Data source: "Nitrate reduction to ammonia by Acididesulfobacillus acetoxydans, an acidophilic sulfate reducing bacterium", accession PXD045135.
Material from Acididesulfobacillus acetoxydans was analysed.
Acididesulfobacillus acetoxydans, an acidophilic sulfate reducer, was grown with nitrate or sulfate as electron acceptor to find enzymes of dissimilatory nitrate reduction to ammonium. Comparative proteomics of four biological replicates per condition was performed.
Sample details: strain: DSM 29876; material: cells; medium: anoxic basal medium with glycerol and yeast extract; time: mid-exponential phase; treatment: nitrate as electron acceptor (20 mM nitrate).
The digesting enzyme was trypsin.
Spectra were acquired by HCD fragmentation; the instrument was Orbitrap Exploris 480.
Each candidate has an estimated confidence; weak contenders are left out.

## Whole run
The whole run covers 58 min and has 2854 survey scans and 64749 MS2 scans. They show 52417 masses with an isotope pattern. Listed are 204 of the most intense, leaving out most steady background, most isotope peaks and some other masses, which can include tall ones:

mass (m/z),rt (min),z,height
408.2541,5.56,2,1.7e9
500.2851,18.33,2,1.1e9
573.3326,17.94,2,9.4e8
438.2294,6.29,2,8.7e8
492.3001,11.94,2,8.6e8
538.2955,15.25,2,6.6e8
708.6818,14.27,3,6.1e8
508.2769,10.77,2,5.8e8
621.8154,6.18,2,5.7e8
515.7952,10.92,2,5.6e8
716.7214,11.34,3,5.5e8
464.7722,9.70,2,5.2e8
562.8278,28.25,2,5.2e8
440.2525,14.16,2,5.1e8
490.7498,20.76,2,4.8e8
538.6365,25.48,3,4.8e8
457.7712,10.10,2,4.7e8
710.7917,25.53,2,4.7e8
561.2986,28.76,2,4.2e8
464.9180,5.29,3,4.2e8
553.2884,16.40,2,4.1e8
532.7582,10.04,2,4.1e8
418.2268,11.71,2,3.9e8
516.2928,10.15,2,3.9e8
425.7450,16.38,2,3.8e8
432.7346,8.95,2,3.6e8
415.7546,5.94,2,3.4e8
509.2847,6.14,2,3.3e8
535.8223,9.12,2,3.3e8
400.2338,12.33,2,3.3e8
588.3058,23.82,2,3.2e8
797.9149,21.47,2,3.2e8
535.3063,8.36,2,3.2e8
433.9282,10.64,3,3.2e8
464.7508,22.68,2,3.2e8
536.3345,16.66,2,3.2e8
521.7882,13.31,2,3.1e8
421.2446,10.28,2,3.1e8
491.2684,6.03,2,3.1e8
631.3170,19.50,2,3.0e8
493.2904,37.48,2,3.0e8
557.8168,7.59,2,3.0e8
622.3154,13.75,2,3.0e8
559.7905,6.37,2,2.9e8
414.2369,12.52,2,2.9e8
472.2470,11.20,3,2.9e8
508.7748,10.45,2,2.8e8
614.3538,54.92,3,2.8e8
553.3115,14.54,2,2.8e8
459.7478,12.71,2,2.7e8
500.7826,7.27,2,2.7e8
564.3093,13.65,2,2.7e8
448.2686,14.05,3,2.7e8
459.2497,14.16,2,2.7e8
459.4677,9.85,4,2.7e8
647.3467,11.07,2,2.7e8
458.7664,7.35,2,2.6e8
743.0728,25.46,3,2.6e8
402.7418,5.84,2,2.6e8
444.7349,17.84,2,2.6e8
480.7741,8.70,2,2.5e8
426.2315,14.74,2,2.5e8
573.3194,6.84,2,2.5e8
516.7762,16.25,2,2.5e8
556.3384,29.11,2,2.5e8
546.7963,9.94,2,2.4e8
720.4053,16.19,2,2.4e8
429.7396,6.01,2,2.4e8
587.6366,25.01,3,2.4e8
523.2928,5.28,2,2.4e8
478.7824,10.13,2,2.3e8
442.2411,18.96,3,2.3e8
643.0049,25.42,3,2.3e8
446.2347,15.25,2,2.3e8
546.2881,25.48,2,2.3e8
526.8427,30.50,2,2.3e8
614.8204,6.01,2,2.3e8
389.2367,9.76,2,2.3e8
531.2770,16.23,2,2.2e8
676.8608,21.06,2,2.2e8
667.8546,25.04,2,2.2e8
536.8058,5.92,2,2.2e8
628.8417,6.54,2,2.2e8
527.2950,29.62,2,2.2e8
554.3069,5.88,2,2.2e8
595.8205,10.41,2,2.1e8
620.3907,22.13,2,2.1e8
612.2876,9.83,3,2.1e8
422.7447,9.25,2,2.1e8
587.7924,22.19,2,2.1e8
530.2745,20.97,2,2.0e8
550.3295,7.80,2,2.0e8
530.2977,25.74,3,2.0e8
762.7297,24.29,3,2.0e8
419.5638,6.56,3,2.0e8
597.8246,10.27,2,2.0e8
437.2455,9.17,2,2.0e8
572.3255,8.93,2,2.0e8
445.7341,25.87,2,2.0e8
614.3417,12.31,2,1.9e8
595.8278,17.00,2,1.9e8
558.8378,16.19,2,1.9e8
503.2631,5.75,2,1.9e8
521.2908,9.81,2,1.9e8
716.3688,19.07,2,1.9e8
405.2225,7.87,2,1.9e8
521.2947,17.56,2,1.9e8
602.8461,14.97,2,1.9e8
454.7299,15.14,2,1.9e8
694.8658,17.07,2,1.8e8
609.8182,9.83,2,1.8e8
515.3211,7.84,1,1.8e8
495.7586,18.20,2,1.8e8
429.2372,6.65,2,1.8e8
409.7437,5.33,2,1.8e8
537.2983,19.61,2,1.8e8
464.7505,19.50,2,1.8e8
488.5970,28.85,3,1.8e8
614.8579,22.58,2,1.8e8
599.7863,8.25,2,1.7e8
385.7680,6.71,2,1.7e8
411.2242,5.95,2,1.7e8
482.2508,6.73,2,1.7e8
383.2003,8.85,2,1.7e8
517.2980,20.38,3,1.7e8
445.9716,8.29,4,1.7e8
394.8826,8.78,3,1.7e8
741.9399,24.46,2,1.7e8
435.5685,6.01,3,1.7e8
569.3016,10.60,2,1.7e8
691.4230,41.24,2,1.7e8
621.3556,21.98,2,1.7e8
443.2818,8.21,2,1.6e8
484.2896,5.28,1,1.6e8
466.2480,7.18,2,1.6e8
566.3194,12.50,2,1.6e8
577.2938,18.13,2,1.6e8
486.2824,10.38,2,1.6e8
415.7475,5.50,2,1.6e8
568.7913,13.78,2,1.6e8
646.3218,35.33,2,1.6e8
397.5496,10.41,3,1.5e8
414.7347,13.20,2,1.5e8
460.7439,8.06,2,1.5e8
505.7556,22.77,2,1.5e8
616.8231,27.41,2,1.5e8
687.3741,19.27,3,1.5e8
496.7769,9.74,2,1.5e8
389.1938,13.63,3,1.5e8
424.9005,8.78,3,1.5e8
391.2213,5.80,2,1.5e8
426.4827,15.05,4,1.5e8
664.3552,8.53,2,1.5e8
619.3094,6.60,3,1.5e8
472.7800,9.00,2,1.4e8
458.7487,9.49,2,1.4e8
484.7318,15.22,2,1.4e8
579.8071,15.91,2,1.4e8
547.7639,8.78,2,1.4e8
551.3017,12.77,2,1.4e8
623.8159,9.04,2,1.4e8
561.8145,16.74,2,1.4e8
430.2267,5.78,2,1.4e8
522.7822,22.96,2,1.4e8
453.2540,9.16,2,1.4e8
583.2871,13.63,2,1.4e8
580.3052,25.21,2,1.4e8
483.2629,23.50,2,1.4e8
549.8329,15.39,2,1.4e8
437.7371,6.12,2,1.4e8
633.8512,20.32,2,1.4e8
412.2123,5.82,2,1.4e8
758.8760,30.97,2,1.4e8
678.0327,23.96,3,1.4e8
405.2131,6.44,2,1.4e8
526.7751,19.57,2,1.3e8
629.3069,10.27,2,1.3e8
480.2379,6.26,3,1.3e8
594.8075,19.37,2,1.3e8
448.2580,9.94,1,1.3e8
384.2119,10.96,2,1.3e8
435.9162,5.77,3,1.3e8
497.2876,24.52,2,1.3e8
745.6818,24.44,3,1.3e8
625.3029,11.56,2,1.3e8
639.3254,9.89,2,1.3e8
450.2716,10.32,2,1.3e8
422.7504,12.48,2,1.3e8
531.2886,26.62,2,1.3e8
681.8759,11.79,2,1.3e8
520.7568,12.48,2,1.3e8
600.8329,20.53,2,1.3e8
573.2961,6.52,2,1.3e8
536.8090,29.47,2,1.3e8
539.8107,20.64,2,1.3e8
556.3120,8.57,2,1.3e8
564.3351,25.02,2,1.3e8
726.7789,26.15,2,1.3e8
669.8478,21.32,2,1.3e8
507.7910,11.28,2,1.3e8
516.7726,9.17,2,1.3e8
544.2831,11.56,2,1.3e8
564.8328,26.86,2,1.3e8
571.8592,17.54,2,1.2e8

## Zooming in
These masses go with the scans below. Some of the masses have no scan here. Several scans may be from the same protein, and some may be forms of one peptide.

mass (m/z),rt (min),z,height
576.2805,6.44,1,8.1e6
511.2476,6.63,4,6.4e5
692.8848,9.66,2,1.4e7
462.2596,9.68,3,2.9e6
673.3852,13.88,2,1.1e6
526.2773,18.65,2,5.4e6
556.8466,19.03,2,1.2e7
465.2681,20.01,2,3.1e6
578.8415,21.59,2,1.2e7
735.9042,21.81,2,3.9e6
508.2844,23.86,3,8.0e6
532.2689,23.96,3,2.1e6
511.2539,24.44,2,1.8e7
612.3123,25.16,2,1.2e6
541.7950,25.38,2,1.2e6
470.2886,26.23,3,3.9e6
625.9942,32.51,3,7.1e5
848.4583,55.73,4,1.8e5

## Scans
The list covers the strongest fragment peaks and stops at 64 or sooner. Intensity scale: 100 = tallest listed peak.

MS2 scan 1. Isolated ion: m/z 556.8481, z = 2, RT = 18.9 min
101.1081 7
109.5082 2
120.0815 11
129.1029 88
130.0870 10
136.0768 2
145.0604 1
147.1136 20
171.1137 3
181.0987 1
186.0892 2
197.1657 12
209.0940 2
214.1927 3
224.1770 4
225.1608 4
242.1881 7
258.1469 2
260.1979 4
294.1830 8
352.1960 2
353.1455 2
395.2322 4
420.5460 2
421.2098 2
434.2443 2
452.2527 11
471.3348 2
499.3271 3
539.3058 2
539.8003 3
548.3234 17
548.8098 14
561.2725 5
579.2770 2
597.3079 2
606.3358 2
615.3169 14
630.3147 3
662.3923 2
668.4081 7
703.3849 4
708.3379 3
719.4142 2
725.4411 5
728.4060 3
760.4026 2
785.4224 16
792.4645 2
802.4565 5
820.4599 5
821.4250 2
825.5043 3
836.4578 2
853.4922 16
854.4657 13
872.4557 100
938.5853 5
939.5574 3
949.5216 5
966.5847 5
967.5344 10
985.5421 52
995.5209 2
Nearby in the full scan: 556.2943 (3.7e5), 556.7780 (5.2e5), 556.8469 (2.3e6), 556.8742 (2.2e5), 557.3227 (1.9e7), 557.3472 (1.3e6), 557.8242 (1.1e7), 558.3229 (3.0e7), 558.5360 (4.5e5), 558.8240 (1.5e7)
Fragment matches: 101.1081 -> immonium K; 129.1029 -> y1-H2O+; 130.0870 -> y1-NH3+; 147.1136 -> y1+; 260.1979 -> y2+; 548.3234 -> prec-NH3++; 668.4081 -> b6+; 725.4411 -> b7+; 836.4578 -> b8-NH3+; 853.4922 -> b8+; 938.5853 -> y9-H2O+; 939.5574 -> y9-NH3+; 966.5847 -> b9+
Rank 1: RVEGLLGQIK (0.90)
Probable second peptide in the scan: KLSGLYGTFK (2+, m/z 557.32): 242.1881 -> b2+; 294.1830 -> y2+; 395.2322 -> y3+; 452.2527 -> y4+; 499.3271 -> b5+; 615.3169 -> y5+; 662.3923 -> b6+; 719.4142 -> b7+; 728.4060 -> y6+; 785.4224 -> y7+; 820.4599 -> b8+; 872.4557 -> y8+; 967.5344 -> b9+; 985.5421 -> y9+

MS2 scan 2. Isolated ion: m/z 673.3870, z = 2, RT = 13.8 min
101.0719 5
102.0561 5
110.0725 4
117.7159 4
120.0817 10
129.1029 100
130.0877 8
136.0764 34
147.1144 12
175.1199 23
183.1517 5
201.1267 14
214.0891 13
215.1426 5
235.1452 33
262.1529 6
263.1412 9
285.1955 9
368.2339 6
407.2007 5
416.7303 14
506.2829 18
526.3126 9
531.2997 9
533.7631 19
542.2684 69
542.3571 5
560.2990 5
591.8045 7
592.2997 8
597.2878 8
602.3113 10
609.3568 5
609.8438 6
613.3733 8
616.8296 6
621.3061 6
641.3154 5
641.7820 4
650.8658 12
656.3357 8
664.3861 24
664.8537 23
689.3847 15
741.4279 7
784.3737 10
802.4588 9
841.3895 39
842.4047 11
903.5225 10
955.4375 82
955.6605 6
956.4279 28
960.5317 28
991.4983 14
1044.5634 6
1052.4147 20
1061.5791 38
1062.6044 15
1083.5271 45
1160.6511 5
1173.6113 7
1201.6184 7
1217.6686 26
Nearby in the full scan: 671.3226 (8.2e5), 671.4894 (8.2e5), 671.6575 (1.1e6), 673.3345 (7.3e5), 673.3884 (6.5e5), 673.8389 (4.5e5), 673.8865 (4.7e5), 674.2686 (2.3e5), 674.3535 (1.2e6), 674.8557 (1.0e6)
Fragment matches: 110.0725 -> immonium H; 136.0764 -> immonium Y; 175.1199 -> y1+; 285.1955 -> b3+; 368.2339 -> b4-H2O+; 526.3126 -> y4+; 531.2997 -> y9++; 664.3861 -> prec-H2O++; 689.3847 -> y5+; 802.4588 -> y6+; 960.5317 -> y8+; 1044.5634 -> y9-NH3+; 1061.5791 -> y9+; 1160.6511 -> y10+; 1217.6686 -> y11+
Rank 1: KGVTGTIYHTLR (0.99)

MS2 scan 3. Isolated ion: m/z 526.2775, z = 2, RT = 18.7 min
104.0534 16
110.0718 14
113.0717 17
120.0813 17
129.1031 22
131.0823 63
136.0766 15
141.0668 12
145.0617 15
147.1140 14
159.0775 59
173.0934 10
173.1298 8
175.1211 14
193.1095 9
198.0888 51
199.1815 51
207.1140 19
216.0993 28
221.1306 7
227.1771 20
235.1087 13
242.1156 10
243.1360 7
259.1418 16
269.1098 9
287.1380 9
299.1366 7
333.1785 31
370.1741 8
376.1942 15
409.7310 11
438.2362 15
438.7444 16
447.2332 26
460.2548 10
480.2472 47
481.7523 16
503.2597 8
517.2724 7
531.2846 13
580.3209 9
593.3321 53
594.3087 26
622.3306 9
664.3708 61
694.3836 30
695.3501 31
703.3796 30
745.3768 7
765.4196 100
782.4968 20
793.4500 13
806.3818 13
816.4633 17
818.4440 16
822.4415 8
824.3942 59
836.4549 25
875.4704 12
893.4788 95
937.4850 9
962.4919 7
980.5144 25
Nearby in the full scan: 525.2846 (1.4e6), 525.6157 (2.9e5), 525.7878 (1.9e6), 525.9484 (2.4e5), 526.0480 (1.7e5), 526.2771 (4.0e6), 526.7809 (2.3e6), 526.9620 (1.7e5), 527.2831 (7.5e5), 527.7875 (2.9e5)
Fragment matches: 120.0813 -> immonium F; 129.1031 -> y1-H2O+; 131.0823 -> a2+; 141.0668 -> b2-H2O+; 145.0617 -> internal SG; 147.1140 -> y1+; 159.0775 -> b2+; 173.0934 -> internal AT; 198.0888 -> b3-H2O+; 216.0993 -> b3+; 259.1418 -> a4+; 287.1380 -> b4+; 333.1785 -> y3+; 370.1741 -> b5-H2O+; 409.7310 -> y8-H2O++; 438.2362 -> y9-H2O++; 480.2472 -> y4+; 481.7523 -> y10-H2O++; 517.2724 -> prec-H2O++; 593.3321 -> y5+; 664.3708 -> y6+; 765.4196 -> y7+; 818.4440 -> y8-H2O+; 836.4549 -> y8+; 875.4704 -> y9-H2O+; 893.4788 -> y9+; 962.4919 -> y10-H2O+; 980.5144 -> y10+
Rank 1: ASGATALFGEK (0.99)
Probable second peptide in the scan: LLETFAGSGR (2+, m/z 525.79): 175.1211 -> y1+; 227.1771 -> b2+; 376.1942 -> y4+; 447.2332 -> y5+; 695.3501 -> y7+; 824.3942 -> y8+; 937.4850 -> y9+

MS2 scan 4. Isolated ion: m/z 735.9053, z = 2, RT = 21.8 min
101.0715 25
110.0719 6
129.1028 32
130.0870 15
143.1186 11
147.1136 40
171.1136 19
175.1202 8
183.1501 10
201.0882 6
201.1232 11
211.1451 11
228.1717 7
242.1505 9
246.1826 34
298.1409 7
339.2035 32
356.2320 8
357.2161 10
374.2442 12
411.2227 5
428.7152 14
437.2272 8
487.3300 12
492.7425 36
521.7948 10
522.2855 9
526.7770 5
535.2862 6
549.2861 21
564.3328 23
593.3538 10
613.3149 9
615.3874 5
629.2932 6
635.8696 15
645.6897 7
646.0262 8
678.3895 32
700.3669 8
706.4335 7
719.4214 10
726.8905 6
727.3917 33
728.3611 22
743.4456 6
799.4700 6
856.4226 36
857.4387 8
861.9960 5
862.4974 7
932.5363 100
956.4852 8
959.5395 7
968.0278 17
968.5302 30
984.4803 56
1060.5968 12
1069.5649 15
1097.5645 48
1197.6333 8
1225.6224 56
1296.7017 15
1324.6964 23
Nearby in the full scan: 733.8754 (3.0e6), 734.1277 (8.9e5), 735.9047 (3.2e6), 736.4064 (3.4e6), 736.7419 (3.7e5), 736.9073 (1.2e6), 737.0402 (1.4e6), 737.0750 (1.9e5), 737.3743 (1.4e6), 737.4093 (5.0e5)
Fragment matches: 101.0715 -> immonium Q; 129.1028 -> y1-H2O+; 130.0870 -> y1-NH3+; 147.1136 -> y1+; 201.1232 -> a2+; 228.1717 -> y2-H2O+; 242.1505 -> internal QL; 246.1826 -> y2+; 356.2320 -> y3-H2O+; 357.2161 -> y3-NH3+; 374.2442 -> y3+; 428.7152 -> b7++; 487.3300 -> y4+; 492.7425 -> b8++; 549.2861 -> b9++; 564.3328 -> y9++; 613.3149 -> b10++; 615.3874 -> y5+; 629.2932 -> b5+; 678.3895 -> y11++; 700.3669 -> a6+; 727.3917 -> prec-NH3++; 728.3611 -> b6+; 743.4456 -> y6+; 856.4226 -> b7+; 956.4852 -> a8+; 984.4803 -> b8+; 1069.5649 -> a9+; 1097.5645 -> b9+; 1197.6333 -> a10+; 1225.6224 -> b10+; 1296.7017 -> a11+; 1324.6964 -> b11+
Rank 1: DLDREVQQLQVK (0.99)

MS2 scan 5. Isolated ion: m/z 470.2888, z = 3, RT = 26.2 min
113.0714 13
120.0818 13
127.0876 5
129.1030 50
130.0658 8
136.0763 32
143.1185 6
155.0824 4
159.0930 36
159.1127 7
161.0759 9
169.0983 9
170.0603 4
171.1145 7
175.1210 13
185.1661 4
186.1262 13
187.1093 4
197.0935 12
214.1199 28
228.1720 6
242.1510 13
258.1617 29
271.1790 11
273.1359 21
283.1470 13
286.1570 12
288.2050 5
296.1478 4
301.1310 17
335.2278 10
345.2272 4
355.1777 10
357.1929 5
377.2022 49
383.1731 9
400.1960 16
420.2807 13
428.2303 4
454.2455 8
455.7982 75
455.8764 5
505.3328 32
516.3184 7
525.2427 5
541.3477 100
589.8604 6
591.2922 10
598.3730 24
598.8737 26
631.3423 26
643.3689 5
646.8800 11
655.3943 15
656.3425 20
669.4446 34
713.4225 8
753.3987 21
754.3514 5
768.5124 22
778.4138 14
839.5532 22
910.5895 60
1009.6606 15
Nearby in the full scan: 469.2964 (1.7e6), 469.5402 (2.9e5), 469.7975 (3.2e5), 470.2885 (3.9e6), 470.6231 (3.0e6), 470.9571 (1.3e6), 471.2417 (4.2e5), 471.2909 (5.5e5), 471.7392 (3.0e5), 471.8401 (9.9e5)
Fragment matches: 143.1185 -> internal VA-CO; 159.0930 -> immonium W; 171.1145 -> internal VA; 175.1210 -> y1+; 186.1262 -> a2+; 197.0935 -> b2-NH3+; 214.1199 -> b2+; 228.1720 -> internal VK; 242.1510 -> internal VAA; 258.1617 -> internal WV-CO; 271.1790 -> y5++; 273.1359 -> internal NW-CO; 286.1570 -> internal WV; 288.2050 -> y2+; 301.1310 -> internal NW; 335.2278 -> y6++; 345.2272 -> y3+; 357.1929 -> internal WVA; 383.1731 -> b3-NH3+; 400.1960 -> b3+; 420.2807 -> y8++; 428.2303 -> internal WVAA; 455.7982 -> y9++; 505.3328 -> y10++; 541.3477 -> y5+; 589.8604 -> y11-NH3++; 598.3730 -> y11++; 598.8737 -> y11++ isotope; 646.8800 -> y12-NH3++; 655.3943 -> y12++; 669.4446 -> y6+; 768.5124 -> y7+; 839.5532 -> y8+; 910.5895 -> y9+; 1009.6606 -> y10+
Rank 1: VNWVAAVKPVGLR (0.99)

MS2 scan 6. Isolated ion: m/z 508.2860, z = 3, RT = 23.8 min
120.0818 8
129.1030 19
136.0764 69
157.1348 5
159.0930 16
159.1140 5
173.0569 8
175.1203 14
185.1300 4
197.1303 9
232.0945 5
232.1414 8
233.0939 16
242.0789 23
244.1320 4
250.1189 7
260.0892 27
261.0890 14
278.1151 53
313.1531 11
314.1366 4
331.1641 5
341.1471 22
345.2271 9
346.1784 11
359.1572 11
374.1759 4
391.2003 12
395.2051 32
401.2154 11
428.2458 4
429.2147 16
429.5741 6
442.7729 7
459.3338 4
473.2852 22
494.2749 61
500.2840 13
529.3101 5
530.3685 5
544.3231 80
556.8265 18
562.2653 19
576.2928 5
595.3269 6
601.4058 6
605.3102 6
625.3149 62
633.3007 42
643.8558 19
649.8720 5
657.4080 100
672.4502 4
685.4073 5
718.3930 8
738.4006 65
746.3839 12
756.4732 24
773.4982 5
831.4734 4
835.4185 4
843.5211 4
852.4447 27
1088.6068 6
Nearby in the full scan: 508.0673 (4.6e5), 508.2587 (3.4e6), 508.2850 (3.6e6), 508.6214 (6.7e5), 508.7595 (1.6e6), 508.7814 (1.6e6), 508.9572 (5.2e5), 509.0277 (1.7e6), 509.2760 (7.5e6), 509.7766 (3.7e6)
Fragment matches: 159.0930 -> immonium W; 175.1203 -> y1+; 197.1303 -> a2+; 401.2154 -> y3+; 442.7729 -> y8++; 500.2840 -> y9++; 529.3101 -> y4+; 556.8265 -> y10++; 649.8720 -> y11++; 685.4073 -> y6+
Rank 1: (pyro)-QIWLDKAGVKPER (0.90)
Probable second peptide in the scan: YNLMVGYR (2+, m/z 508.26): 278.1151 -> b2+; 391.2003 -> b3+; 395.2051 -> y3+; 494.2749 -> y4+; 625.3149 -> y5+; 738.4006 -> y6+; 852.4447 -> y7+

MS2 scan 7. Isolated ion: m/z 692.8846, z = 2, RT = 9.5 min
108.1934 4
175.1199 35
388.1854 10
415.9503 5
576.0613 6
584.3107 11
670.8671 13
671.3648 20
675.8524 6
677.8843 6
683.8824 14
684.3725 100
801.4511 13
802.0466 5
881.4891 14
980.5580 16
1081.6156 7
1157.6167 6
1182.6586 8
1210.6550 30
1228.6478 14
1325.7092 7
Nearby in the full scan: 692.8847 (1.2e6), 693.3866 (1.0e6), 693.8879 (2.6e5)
Fragment matches: 175.1199 -> y1+; 388.1854 -> y3-NH3+; 584.3107 -> b5+; 683.8824 -> prec-H2O++; 684.3725 -> prec-NH3++; 801.4511 -> y7+; 881.4891 -> b8+; 980.5580 -> b9+; 1081.6156 -> b10+; 1157.6167 -> y10+; 1182.6586 -> a11+; 1210.6550 -> b11+; 1228.6478 -> y11+
Rank 1: RAVQESPIVTER (0.99)

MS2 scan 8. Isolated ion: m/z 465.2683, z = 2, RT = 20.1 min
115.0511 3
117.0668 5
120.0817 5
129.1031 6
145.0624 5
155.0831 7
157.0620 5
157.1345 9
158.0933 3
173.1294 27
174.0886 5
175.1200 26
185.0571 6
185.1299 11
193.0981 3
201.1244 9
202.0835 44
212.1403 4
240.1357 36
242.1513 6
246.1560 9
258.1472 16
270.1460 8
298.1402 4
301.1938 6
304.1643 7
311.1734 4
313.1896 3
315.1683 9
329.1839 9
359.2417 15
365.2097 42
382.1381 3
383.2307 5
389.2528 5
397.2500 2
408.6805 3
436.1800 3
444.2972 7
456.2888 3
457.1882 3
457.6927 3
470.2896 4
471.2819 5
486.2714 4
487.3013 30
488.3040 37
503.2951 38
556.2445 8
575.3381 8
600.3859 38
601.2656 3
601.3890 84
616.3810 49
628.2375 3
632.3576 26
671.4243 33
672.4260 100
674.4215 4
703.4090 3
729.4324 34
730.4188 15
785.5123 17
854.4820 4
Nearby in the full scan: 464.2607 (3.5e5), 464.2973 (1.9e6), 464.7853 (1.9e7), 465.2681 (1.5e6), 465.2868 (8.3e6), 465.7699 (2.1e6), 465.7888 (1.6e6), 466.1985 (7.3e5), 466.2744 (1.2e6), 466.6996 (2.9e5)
Fragment matches: 158.0933 -> y1-NH3+; 173.1294 -> a2+; 175.1200 -> y1+; 201.1244 -> b2+; 365.2097 -> y7++; 444.2972 -> y4+; 575.3381 -> y5+; 632.3576 -> y6+
Rank 1: SLPGMAVVR (0.99)
Probable second peptide in the scan: GSLALQIAR (2+, m/z 464.78): 145.0624 -> b2+; 246.1560 -> y2+; 258.1472 -> b3+; 329.1839 -> b4+; 359.2417 -> y3+; 487.3013 -> y4+; 600.3859 -> y5+; 671.4243 -> y6+

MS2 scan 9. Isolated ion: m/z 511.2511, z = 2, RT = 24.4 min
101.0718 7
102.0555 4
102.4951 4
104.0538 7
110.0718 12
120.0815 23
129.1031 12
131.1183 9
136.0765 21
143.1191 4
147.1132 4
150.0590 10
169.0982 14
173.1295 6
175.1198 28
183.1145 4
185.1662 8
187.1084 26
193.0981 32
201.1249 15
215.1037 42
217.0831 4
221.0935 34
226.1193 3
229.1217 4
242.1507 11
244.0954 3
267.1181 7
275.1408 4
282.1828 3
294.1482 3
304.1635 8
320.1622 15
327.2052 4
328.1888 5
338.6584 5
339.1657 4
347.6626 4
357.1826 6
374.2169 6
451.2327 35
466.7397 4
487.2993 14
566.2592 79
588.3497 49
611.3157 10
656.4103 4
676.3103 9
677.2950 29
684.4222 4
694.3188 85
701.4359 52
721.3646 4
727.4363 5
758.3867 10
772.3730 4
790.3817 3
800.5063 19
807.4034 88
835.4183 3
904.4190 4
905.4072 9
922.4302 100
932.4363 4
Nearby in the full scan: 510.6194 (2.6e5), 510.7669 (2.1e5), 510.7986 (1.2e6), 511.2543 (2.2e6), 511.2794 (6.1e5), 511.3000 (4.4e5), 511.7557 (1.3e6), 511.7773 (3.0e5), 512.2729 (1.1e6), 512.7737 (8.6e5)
Fragment matches: 101.0718 -> immonium Q; 102.0555 -> immonium E; 120.0815 -> immonium F; 175.1198 -> y1+; 187.1084 -> a2+; 201.1249 -> internal DL-CO; 215.1037 -> b2+; 229.1217 -> internal DL; 242.1507 -> internal LQ; 244.0954 -> internal QD; 304.1635 -> y2+; 328.1888 -> b3+; 338.6584 -> y5-H2O++; 347.6626 -> y5++; 451.2327 -> y3+; 566.2592 -> y4+; 676.3103 -> y5-H2O+; 677.2950 -> y5-NH3+; 694.3188 -> y5+; 790.3817 -> y6-NH3+; 807.4034 -> y6+; 904.4190 -> y7-H2O+; 905.4072 -> y7-NH3+; 922.4302 -> y7+
Rank 1: VDLQDFER (0.90)
Probable second peptide in the scan: GYVLTLQAR (2+, m/z 510.80): 221.0935 -> b2+; 320.1622 -> b3+; 374.2169 -> y3+; 487.2993 -> y4+; 588.3497 -> y5+; 701.4359 -> y6+; 800.5063 -> y7+

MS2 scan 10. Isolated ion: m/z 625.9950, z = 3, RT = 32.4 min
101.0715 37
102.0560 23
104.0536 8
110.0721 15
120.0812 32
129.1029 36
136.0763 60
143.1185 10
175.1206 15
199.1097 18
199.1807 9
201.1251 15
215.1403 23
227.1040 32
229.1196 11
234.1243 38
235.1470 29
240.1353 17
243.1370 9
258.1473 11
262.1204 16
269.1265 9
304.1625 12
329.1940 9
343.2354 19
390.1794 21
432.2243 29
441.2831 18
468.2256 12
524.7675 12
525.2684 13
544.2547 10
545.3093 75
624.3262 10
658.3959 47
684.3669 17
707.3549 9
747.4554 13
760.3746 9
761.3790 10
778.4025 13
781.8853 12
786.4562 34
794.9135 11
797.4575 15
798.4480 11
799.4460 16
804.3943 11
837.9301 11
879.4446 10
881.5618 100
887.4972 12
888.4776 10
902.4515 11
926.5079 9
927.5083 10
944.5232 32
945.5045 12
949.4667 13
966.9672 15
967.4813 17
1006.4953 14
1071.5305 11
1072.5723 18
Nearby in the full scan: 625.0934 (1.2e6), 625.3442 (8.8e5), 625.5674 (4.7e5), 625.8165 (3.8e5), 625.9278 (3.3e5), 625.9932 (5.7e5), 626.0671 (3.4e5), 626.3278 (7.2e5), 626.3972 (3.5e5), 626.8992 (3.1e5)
Fragment matches: 101.0715 -> immonium Q; 102.0560 -> immonium E; 120.0812 -> immonium F; 175.1206 -> y1+; 234.1243 -> a2+; 262.1204 -> b2+; 304.1625 -> y2+; 390.1794 -> b3+; 432.2243 -> y3+; 544.2547 -> b5-H2O+; 545.3093 -> y4+; 658.3959 -> y5+; 786.4562 -> y6+; 804.3943 -> b7+; 887.4972 -> y7+; 926.5079 -> y8-H2O+; 927.5083 -> y8-NH3+; 944.5232 -> y8+; 1072.5723 -> y9+
Rank 1: NFQATLEQGTQILQER (0.99)

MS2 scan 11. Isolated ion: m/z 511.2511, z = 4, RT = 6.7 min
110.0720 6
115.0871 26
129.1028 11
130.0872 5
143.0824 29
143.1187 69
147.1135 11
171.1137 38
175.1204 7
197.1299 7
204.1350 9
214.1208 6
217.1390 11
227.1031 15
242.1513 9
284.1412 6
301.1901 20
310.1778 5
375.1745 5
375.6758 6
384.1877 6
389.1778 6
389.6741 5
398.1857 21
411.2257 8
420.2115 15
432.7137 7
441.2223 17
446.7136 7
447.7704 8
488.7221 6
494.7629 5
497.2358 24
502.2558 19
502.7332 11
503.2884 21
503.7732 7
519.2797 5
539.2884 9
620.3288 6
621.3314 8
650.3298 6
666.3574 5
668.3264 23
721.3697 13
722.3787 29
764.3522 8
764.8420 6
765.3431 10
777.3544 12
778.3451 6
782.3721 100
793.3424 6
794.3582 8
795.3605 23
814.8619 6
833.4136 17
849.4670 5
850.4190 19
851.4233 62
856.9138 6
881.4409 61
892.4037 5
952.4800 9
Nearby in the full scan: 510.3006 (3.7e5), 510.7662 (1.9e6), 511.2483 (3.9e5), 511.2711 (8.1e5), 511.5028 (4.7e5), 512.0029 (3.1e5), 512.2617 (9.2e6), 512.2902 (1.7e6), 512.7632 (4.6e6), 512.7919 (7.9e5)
Fragment matches: 129.1028 -> y1-H2O+; 130.0872 -> y1-NH3+; 147.1135 -> y1+; 197.1299 -> b2-H2O+; 204.1350 -> y2+; 301.1901 -> y3+; 850.4190 -> b10-H2O+; 856.9138 -> y19++
Rank 1: ITDGGGGGRPDMAQAGGKDPGK (0.60); other (0.40)
Probable second peptide in the scan: AVETTVTDGK (2+, m/z 510.77): 171.1137 -> b2+; 420.2115 -> y4+; 519.2797 -> y5+; 620.3288 -> y6+; 721.3697 -> y7+

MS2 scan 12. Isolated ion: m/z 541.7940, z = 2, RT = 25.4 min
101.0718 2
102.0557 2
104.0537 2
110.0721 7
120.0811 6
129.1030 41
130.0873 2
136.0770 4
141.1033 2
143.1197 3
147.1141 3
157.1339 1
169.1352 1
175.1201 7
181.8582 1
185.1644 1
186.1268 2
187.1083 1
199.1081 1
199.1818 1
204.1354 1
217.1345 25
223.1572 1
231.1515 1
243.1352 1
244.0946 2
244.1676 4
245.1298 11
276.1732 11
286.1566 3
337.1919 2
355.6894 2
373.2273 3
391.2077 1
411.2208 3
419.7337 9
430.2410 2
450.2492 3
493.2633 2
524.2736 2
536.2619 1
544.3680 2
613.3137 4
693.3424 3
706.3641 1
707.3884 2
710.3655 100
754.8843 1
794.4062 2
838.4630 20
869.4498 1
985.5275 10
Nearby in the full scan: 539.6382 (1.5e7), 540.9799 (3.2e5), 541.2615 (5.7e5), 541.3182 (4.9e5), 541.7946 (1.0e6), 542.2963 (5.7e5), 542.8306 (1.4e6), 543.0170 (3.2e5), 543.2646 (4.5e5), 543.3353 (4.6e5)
Fragment matches: 101.0718 -> immonium Q; 120.0811 -> immonium F; 136.0770 -> immonium Y; 175.1201 -> y1+; 217.1345 -> a2+; 245.1298 -> b2+; 276.1732 -> internal FK; 286.1566 -> y2-NH3+; 355.6894 -> y5++; 373.2273 -> b3+; 411.2208 -> y6-NH3++; 419.7337 -> y6++; 450.2492 -> y3+; 613.3137 -> y4+; 693.3424 -> y5-NH3+; 710.3655 -> y5+; 838.4630 -> y6+; 985.5275 -> y7+
Rank 1: PFKPYFQR (0.99)

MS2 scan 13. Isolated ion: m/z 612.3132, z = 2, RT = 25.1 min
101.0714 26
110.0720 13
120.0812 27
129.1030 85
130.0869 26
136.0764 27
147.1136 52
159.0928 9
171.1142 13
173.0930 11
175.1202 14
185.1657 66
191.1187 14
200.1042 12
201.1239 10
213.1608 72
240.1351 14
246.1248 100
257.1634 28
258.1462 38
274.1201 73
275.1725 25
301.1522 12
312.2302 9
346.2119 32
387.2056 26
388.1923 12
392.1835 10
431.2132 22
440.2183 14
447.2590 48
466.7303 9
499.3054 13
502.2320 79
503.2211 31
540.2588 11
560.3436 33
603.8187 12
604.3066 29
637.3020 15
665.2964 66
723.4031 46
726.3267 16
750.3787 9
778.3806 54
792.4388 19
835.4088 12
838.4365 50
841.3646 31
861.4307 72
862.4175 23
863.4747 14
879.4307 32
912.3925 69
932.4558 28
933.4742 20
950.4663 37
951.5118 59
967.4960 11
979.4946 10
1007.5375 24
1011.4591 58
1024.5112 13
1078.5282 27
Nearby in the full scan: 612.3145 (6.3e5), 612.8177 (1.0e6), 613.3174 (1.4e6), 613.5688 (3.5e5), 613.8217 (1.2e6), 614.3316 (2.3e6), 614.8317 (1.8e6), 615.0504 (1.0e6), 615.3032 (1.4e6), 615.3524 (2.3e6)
Fragment matches: 120.0812 -> immonium F; 175.1202 -> y1+; 185.1657 -> a2+; 213.1608 -> b2+; 312.2302 -> b3+; 540.2588 -> y4+; 726.3267 -> y6+; 841.3646 -> y7+; 912.3925 -> y8+; 1011.4591 -> y9+
Rank 1: VLVADDASFMR (0.99)

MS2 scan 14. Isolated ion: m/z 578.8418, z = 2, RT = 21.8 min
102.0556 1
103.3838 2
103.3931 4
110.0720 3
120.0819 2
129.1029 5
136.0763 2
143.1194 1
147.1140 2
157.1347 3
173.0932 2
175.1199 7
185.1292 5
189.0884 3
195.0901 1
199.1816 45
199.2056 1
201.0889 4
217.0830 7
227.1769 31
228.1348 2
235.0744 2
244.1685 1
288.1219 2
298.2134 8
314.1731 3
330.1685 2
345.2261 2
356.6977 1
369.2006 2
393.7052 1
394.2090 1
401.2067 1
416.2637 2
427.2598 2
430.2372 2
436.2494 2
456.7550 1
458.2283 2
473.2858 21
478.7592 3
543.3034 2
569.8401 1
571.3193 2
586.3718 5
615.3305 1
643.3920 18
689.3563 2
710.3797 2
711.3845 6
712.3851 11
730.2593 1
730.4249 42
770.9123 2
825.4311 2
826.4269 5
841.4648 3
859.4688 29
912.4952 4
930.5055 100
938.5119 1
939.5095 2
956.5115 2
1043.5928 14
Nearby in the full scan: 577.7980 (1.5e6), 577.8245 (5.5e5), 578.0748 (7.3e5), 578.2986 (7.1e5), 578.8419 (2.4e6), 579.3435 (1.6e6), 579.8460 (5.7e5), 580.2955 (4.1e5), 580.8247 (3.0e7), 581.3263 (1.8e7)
Fragment matches: 102.0556 -> immonium E; 157.1347 -> internal LA-CO; 173.0932 -> internal AE-CO; 175.1199 -> y1+; 185.1292 -> internal LA; 189.0884 -> internal ES-CO; 199.1816 -> a2+; 201.0889 -> internal AE; 217.0830 -> internal ES; 227.1769 -> b2+; 228.1348 -> internal GIG; 288.1219 -> internal AES; 298.2134 -> b3+; 314.1731 -> internal LAE; 345.2261 -> y3+; 401.2067 -> internal LAES; 416.2637 -> y4+; 427.2598 -> b4+; 430.2372 -> y9++; 456.7550 -> y10-H2O++; 473.2858 -> y5+; 569.8401 -> prec-H2O++; 586.3718 -> y6+; 643.3920 -> y7+; 730.4249 -> y8+; 841.4648 -> y9-H2O+; 859.4688 -> y9+; 912.4952 -> y10-H2O+; 930.5055 -> y10+; 1043.5928 -> y11+
Rank 1: ILAESGIGAGLR (0.99)

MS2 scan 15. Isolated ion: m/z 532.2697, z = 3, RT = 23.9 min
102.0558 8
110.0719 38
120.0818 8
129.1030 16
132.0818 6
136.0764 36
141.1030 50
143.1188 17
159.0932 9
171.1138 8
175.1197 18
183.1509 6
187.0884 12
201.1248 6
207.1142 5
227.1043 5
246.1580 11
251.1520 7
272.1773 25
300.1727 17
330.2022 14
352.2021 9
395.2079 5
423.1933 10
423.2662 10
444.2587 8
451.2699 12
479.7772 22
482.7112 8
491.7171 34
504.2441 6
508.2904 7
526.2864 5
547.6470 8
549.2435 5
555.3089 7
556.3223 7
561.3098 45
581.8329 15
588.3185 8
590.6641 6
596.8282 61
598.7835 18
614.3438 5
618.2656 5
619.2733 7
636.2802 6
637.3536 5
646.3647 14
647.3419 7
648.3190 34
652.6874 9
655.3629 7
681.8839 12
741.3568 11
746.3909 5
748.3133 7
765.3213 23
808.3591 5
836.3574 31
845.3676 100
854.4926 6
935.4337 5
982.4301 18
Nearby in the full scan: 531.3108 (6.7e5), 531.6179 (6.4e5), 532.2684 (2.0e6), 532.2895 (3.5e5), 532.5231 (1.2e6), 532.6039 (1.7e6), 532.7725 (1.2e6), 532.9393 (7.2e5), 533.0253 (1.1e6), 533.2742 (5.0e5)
Fragment matches: 102.0558 -> immonium E; 110.0719 -> immonium H; 159.0932 -> immonium W; 175.1197 -> y1+; 246.1580 -> y2+; 272.1773 -> a2+; 300.1727 -> b2+; 352.2021 -> internal TIH; 451.2699 -> internal VTIH; 482.7112 -> y8-H2O++; 491.7171 -> y8++; 504.2441 -> y4+; 598.7835 -> y10++; 619.2733 -> y5+; 648.3190 -> y11++; 741.3568 -> y12++; 748.3133 -> y6+; 845.3676 -> y7+; 982.4301 -> y8+
Rank 1: LWVTIHPEDEEAR (0.99)
Probable second peptide in the scan: DRNYSEAVAYAIDKEARR (4+, m/z 532.52): 549.2435 -> b4+; 636.2802 -> b5+; 765.3213 -> b6+; 836.3574 -> b7+

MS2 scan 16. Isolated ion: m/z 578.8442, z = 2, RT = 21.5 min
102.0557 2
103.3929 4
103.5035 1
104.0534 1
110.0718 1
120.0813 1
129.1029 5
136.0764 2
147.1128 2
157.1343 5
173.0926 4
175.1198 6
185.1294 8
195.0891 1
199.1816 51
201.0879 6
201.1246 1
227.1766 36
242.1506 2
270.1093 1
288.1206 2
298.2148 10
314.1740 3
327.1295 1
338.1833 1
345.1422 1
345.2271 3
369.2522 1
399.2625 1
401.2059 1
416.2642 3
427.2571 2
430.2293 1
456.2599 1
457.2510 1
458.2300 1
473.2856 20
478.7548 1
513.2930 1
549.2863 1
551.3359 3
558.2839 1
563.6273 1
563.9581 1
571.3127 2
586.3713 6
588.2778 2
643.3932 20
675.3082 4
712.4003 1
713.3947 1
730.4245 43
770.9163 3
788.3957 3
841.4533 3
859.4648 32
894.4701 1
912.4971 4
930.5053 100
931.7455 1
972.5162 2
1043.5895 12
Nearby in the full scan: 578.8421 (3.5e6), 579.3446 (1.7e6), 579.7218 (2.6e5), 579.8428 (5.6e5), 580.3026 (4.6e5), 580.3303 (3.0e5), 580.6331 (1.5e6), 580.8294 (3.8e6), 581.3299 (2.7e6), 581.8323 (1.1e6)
Same precursor as scan 14 and at about the same time. Recurring here: that scan's y4+, y5+, y6+, y7+, y8+, y9+, y10+ and y11+.
Fragment matches: 102.0557 -> immonium E; 157.1343 -> internal LA-CO; 173.0926 -> internal AE-CO; 175.1198 -> y1+; 185.1294 -> internal LA; 199.1816 -> a2+; 201.0879 -> internal AE; 227.1766 -> b2+; 242.1506 -> internal IGA; 270.1093 -> internal AES-H2O; 288.1206 -> internal AES; 298.2148 -> b3+; 314.1740 -> internal LAE; 345.1422 -> internal AESG; 345.2271 -> y3+; 399.2625 -> a4+; 401.2059 -> internal LAES; 416.2642 -> y4+; 427.2571 -> b4+; 456.2599 -> y5-NH3+; 473.2856 -> y5+; 513.2930 -> y11-H2O++; 571.3127 -> b6+; 586.3713 -> y6+; 643.3932 -> y7+; 713.3947 -> y8-NH3+; 730.4245 -> y8+; 841.4533 -> y9-H2O+; 859.4648 -> y9+; 912.4971 -> y10-H2O+; 930.5053 -> y10+; 1043.5895 -> y11+
Rank 1: ILAESGIGAGLR (0.99)

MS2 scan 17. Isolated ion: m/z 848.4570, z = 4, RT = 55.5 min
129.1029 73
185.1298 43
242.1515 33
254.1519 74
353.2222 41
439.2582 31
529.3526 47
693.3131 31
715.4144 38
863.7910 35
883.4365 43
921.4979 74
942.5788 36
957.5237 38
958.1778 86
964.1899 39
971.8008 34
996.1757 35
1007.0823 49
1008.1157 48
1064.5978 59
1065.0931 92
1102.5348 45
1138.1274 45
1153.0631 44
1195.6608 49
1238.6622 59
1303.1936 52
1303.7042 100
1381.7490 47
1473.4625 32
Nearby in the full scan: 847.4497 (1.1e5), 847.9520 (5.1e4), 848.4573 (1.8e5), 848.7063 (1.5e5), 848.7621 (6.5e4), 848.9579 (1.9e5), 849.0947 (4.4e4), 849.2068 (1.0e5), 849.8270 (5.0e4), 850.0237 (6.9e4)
Fragment matches: 185.1298 -> b2+; 242.1515 -> internal LAG; 254.1519 -> b3-H2O+; 353.2222 -> b4-H2O+; 439.2582 -> internal PIID; 529.3526 -> y5+; 715.4144 -> y7+; 942.5788 -> y9+; 1007.0823 -> y18++; 1064.5978 -> y19++; 1065.0931 -> y19++ isotope; 1102.5348 -> b20-NH3++; 1138.1274 -> y20++; 1238.6622 -> y22++; 1303.1936 -> y23++; 1303.7042 -> y23++ isotope
Rank 1: IASVMQGVESNFDTDLFRPIIDKVADLAGIR (0.90)

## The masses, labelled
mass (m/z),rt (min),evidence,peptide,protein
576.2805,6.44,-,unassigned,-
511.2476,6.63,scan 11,ITDGGGGGRPDMAQAGGKDPGK (uncertain),"alaS, if the peptide is right"
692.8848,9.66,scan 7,RAVQESPIVTER,alaS
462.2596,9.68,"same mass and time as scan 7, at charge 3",RAVQESPIVTER,alaS
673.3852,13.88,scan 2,KGVTGTIYHTLR,alaS
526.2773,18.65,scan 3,ASGATALFGEK,alaS
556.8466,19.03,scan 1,RVEGLLGQIK,alaS
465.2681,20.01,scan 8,SLPGMAVVR,proC
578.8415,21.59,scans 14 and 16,ILAESGIGAGLR,alaS
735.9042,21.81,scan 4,DLDREVQQLQVK,alaS
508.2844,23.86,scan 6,(pyro)-QIWLDKAGVKPER,alaS
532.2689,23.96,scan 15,LWVTIHPEDEEAR,alaS
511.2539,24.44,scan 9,VDLQDFER,alaS
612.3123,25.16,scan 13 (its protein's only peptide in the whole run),VLVADDASFMR,Stage 0 sporulation protein A homolog (A0A8S0WX13) (rests on one peptide)
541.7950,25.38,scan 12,PFKPYFQR,alaS
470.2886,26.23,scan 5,VNWVAAVKPVGLR,alaS
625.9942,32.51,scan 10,NFQATLEQGTQILQER,alaS
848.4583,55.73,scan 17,IASVMQGVESNFDTDLFRPIIDKVADLAGIR,alaS

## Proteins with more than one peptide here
- Scans 1, 2, 3, 4, 5, 6, 7, 9, 10, 12, 14, 15, 16 and 17: 13 peptides of Alanine--tRNA ligase (alaS, A0A8S0WYL7). These scans cover residues 45-52, 121-146, 229-259, 355-370, 412-419, 436-447, 524-535, 637-647, 681-692, 730-751 and 811-823 of its 875 residues. Scan 11 may belong here too.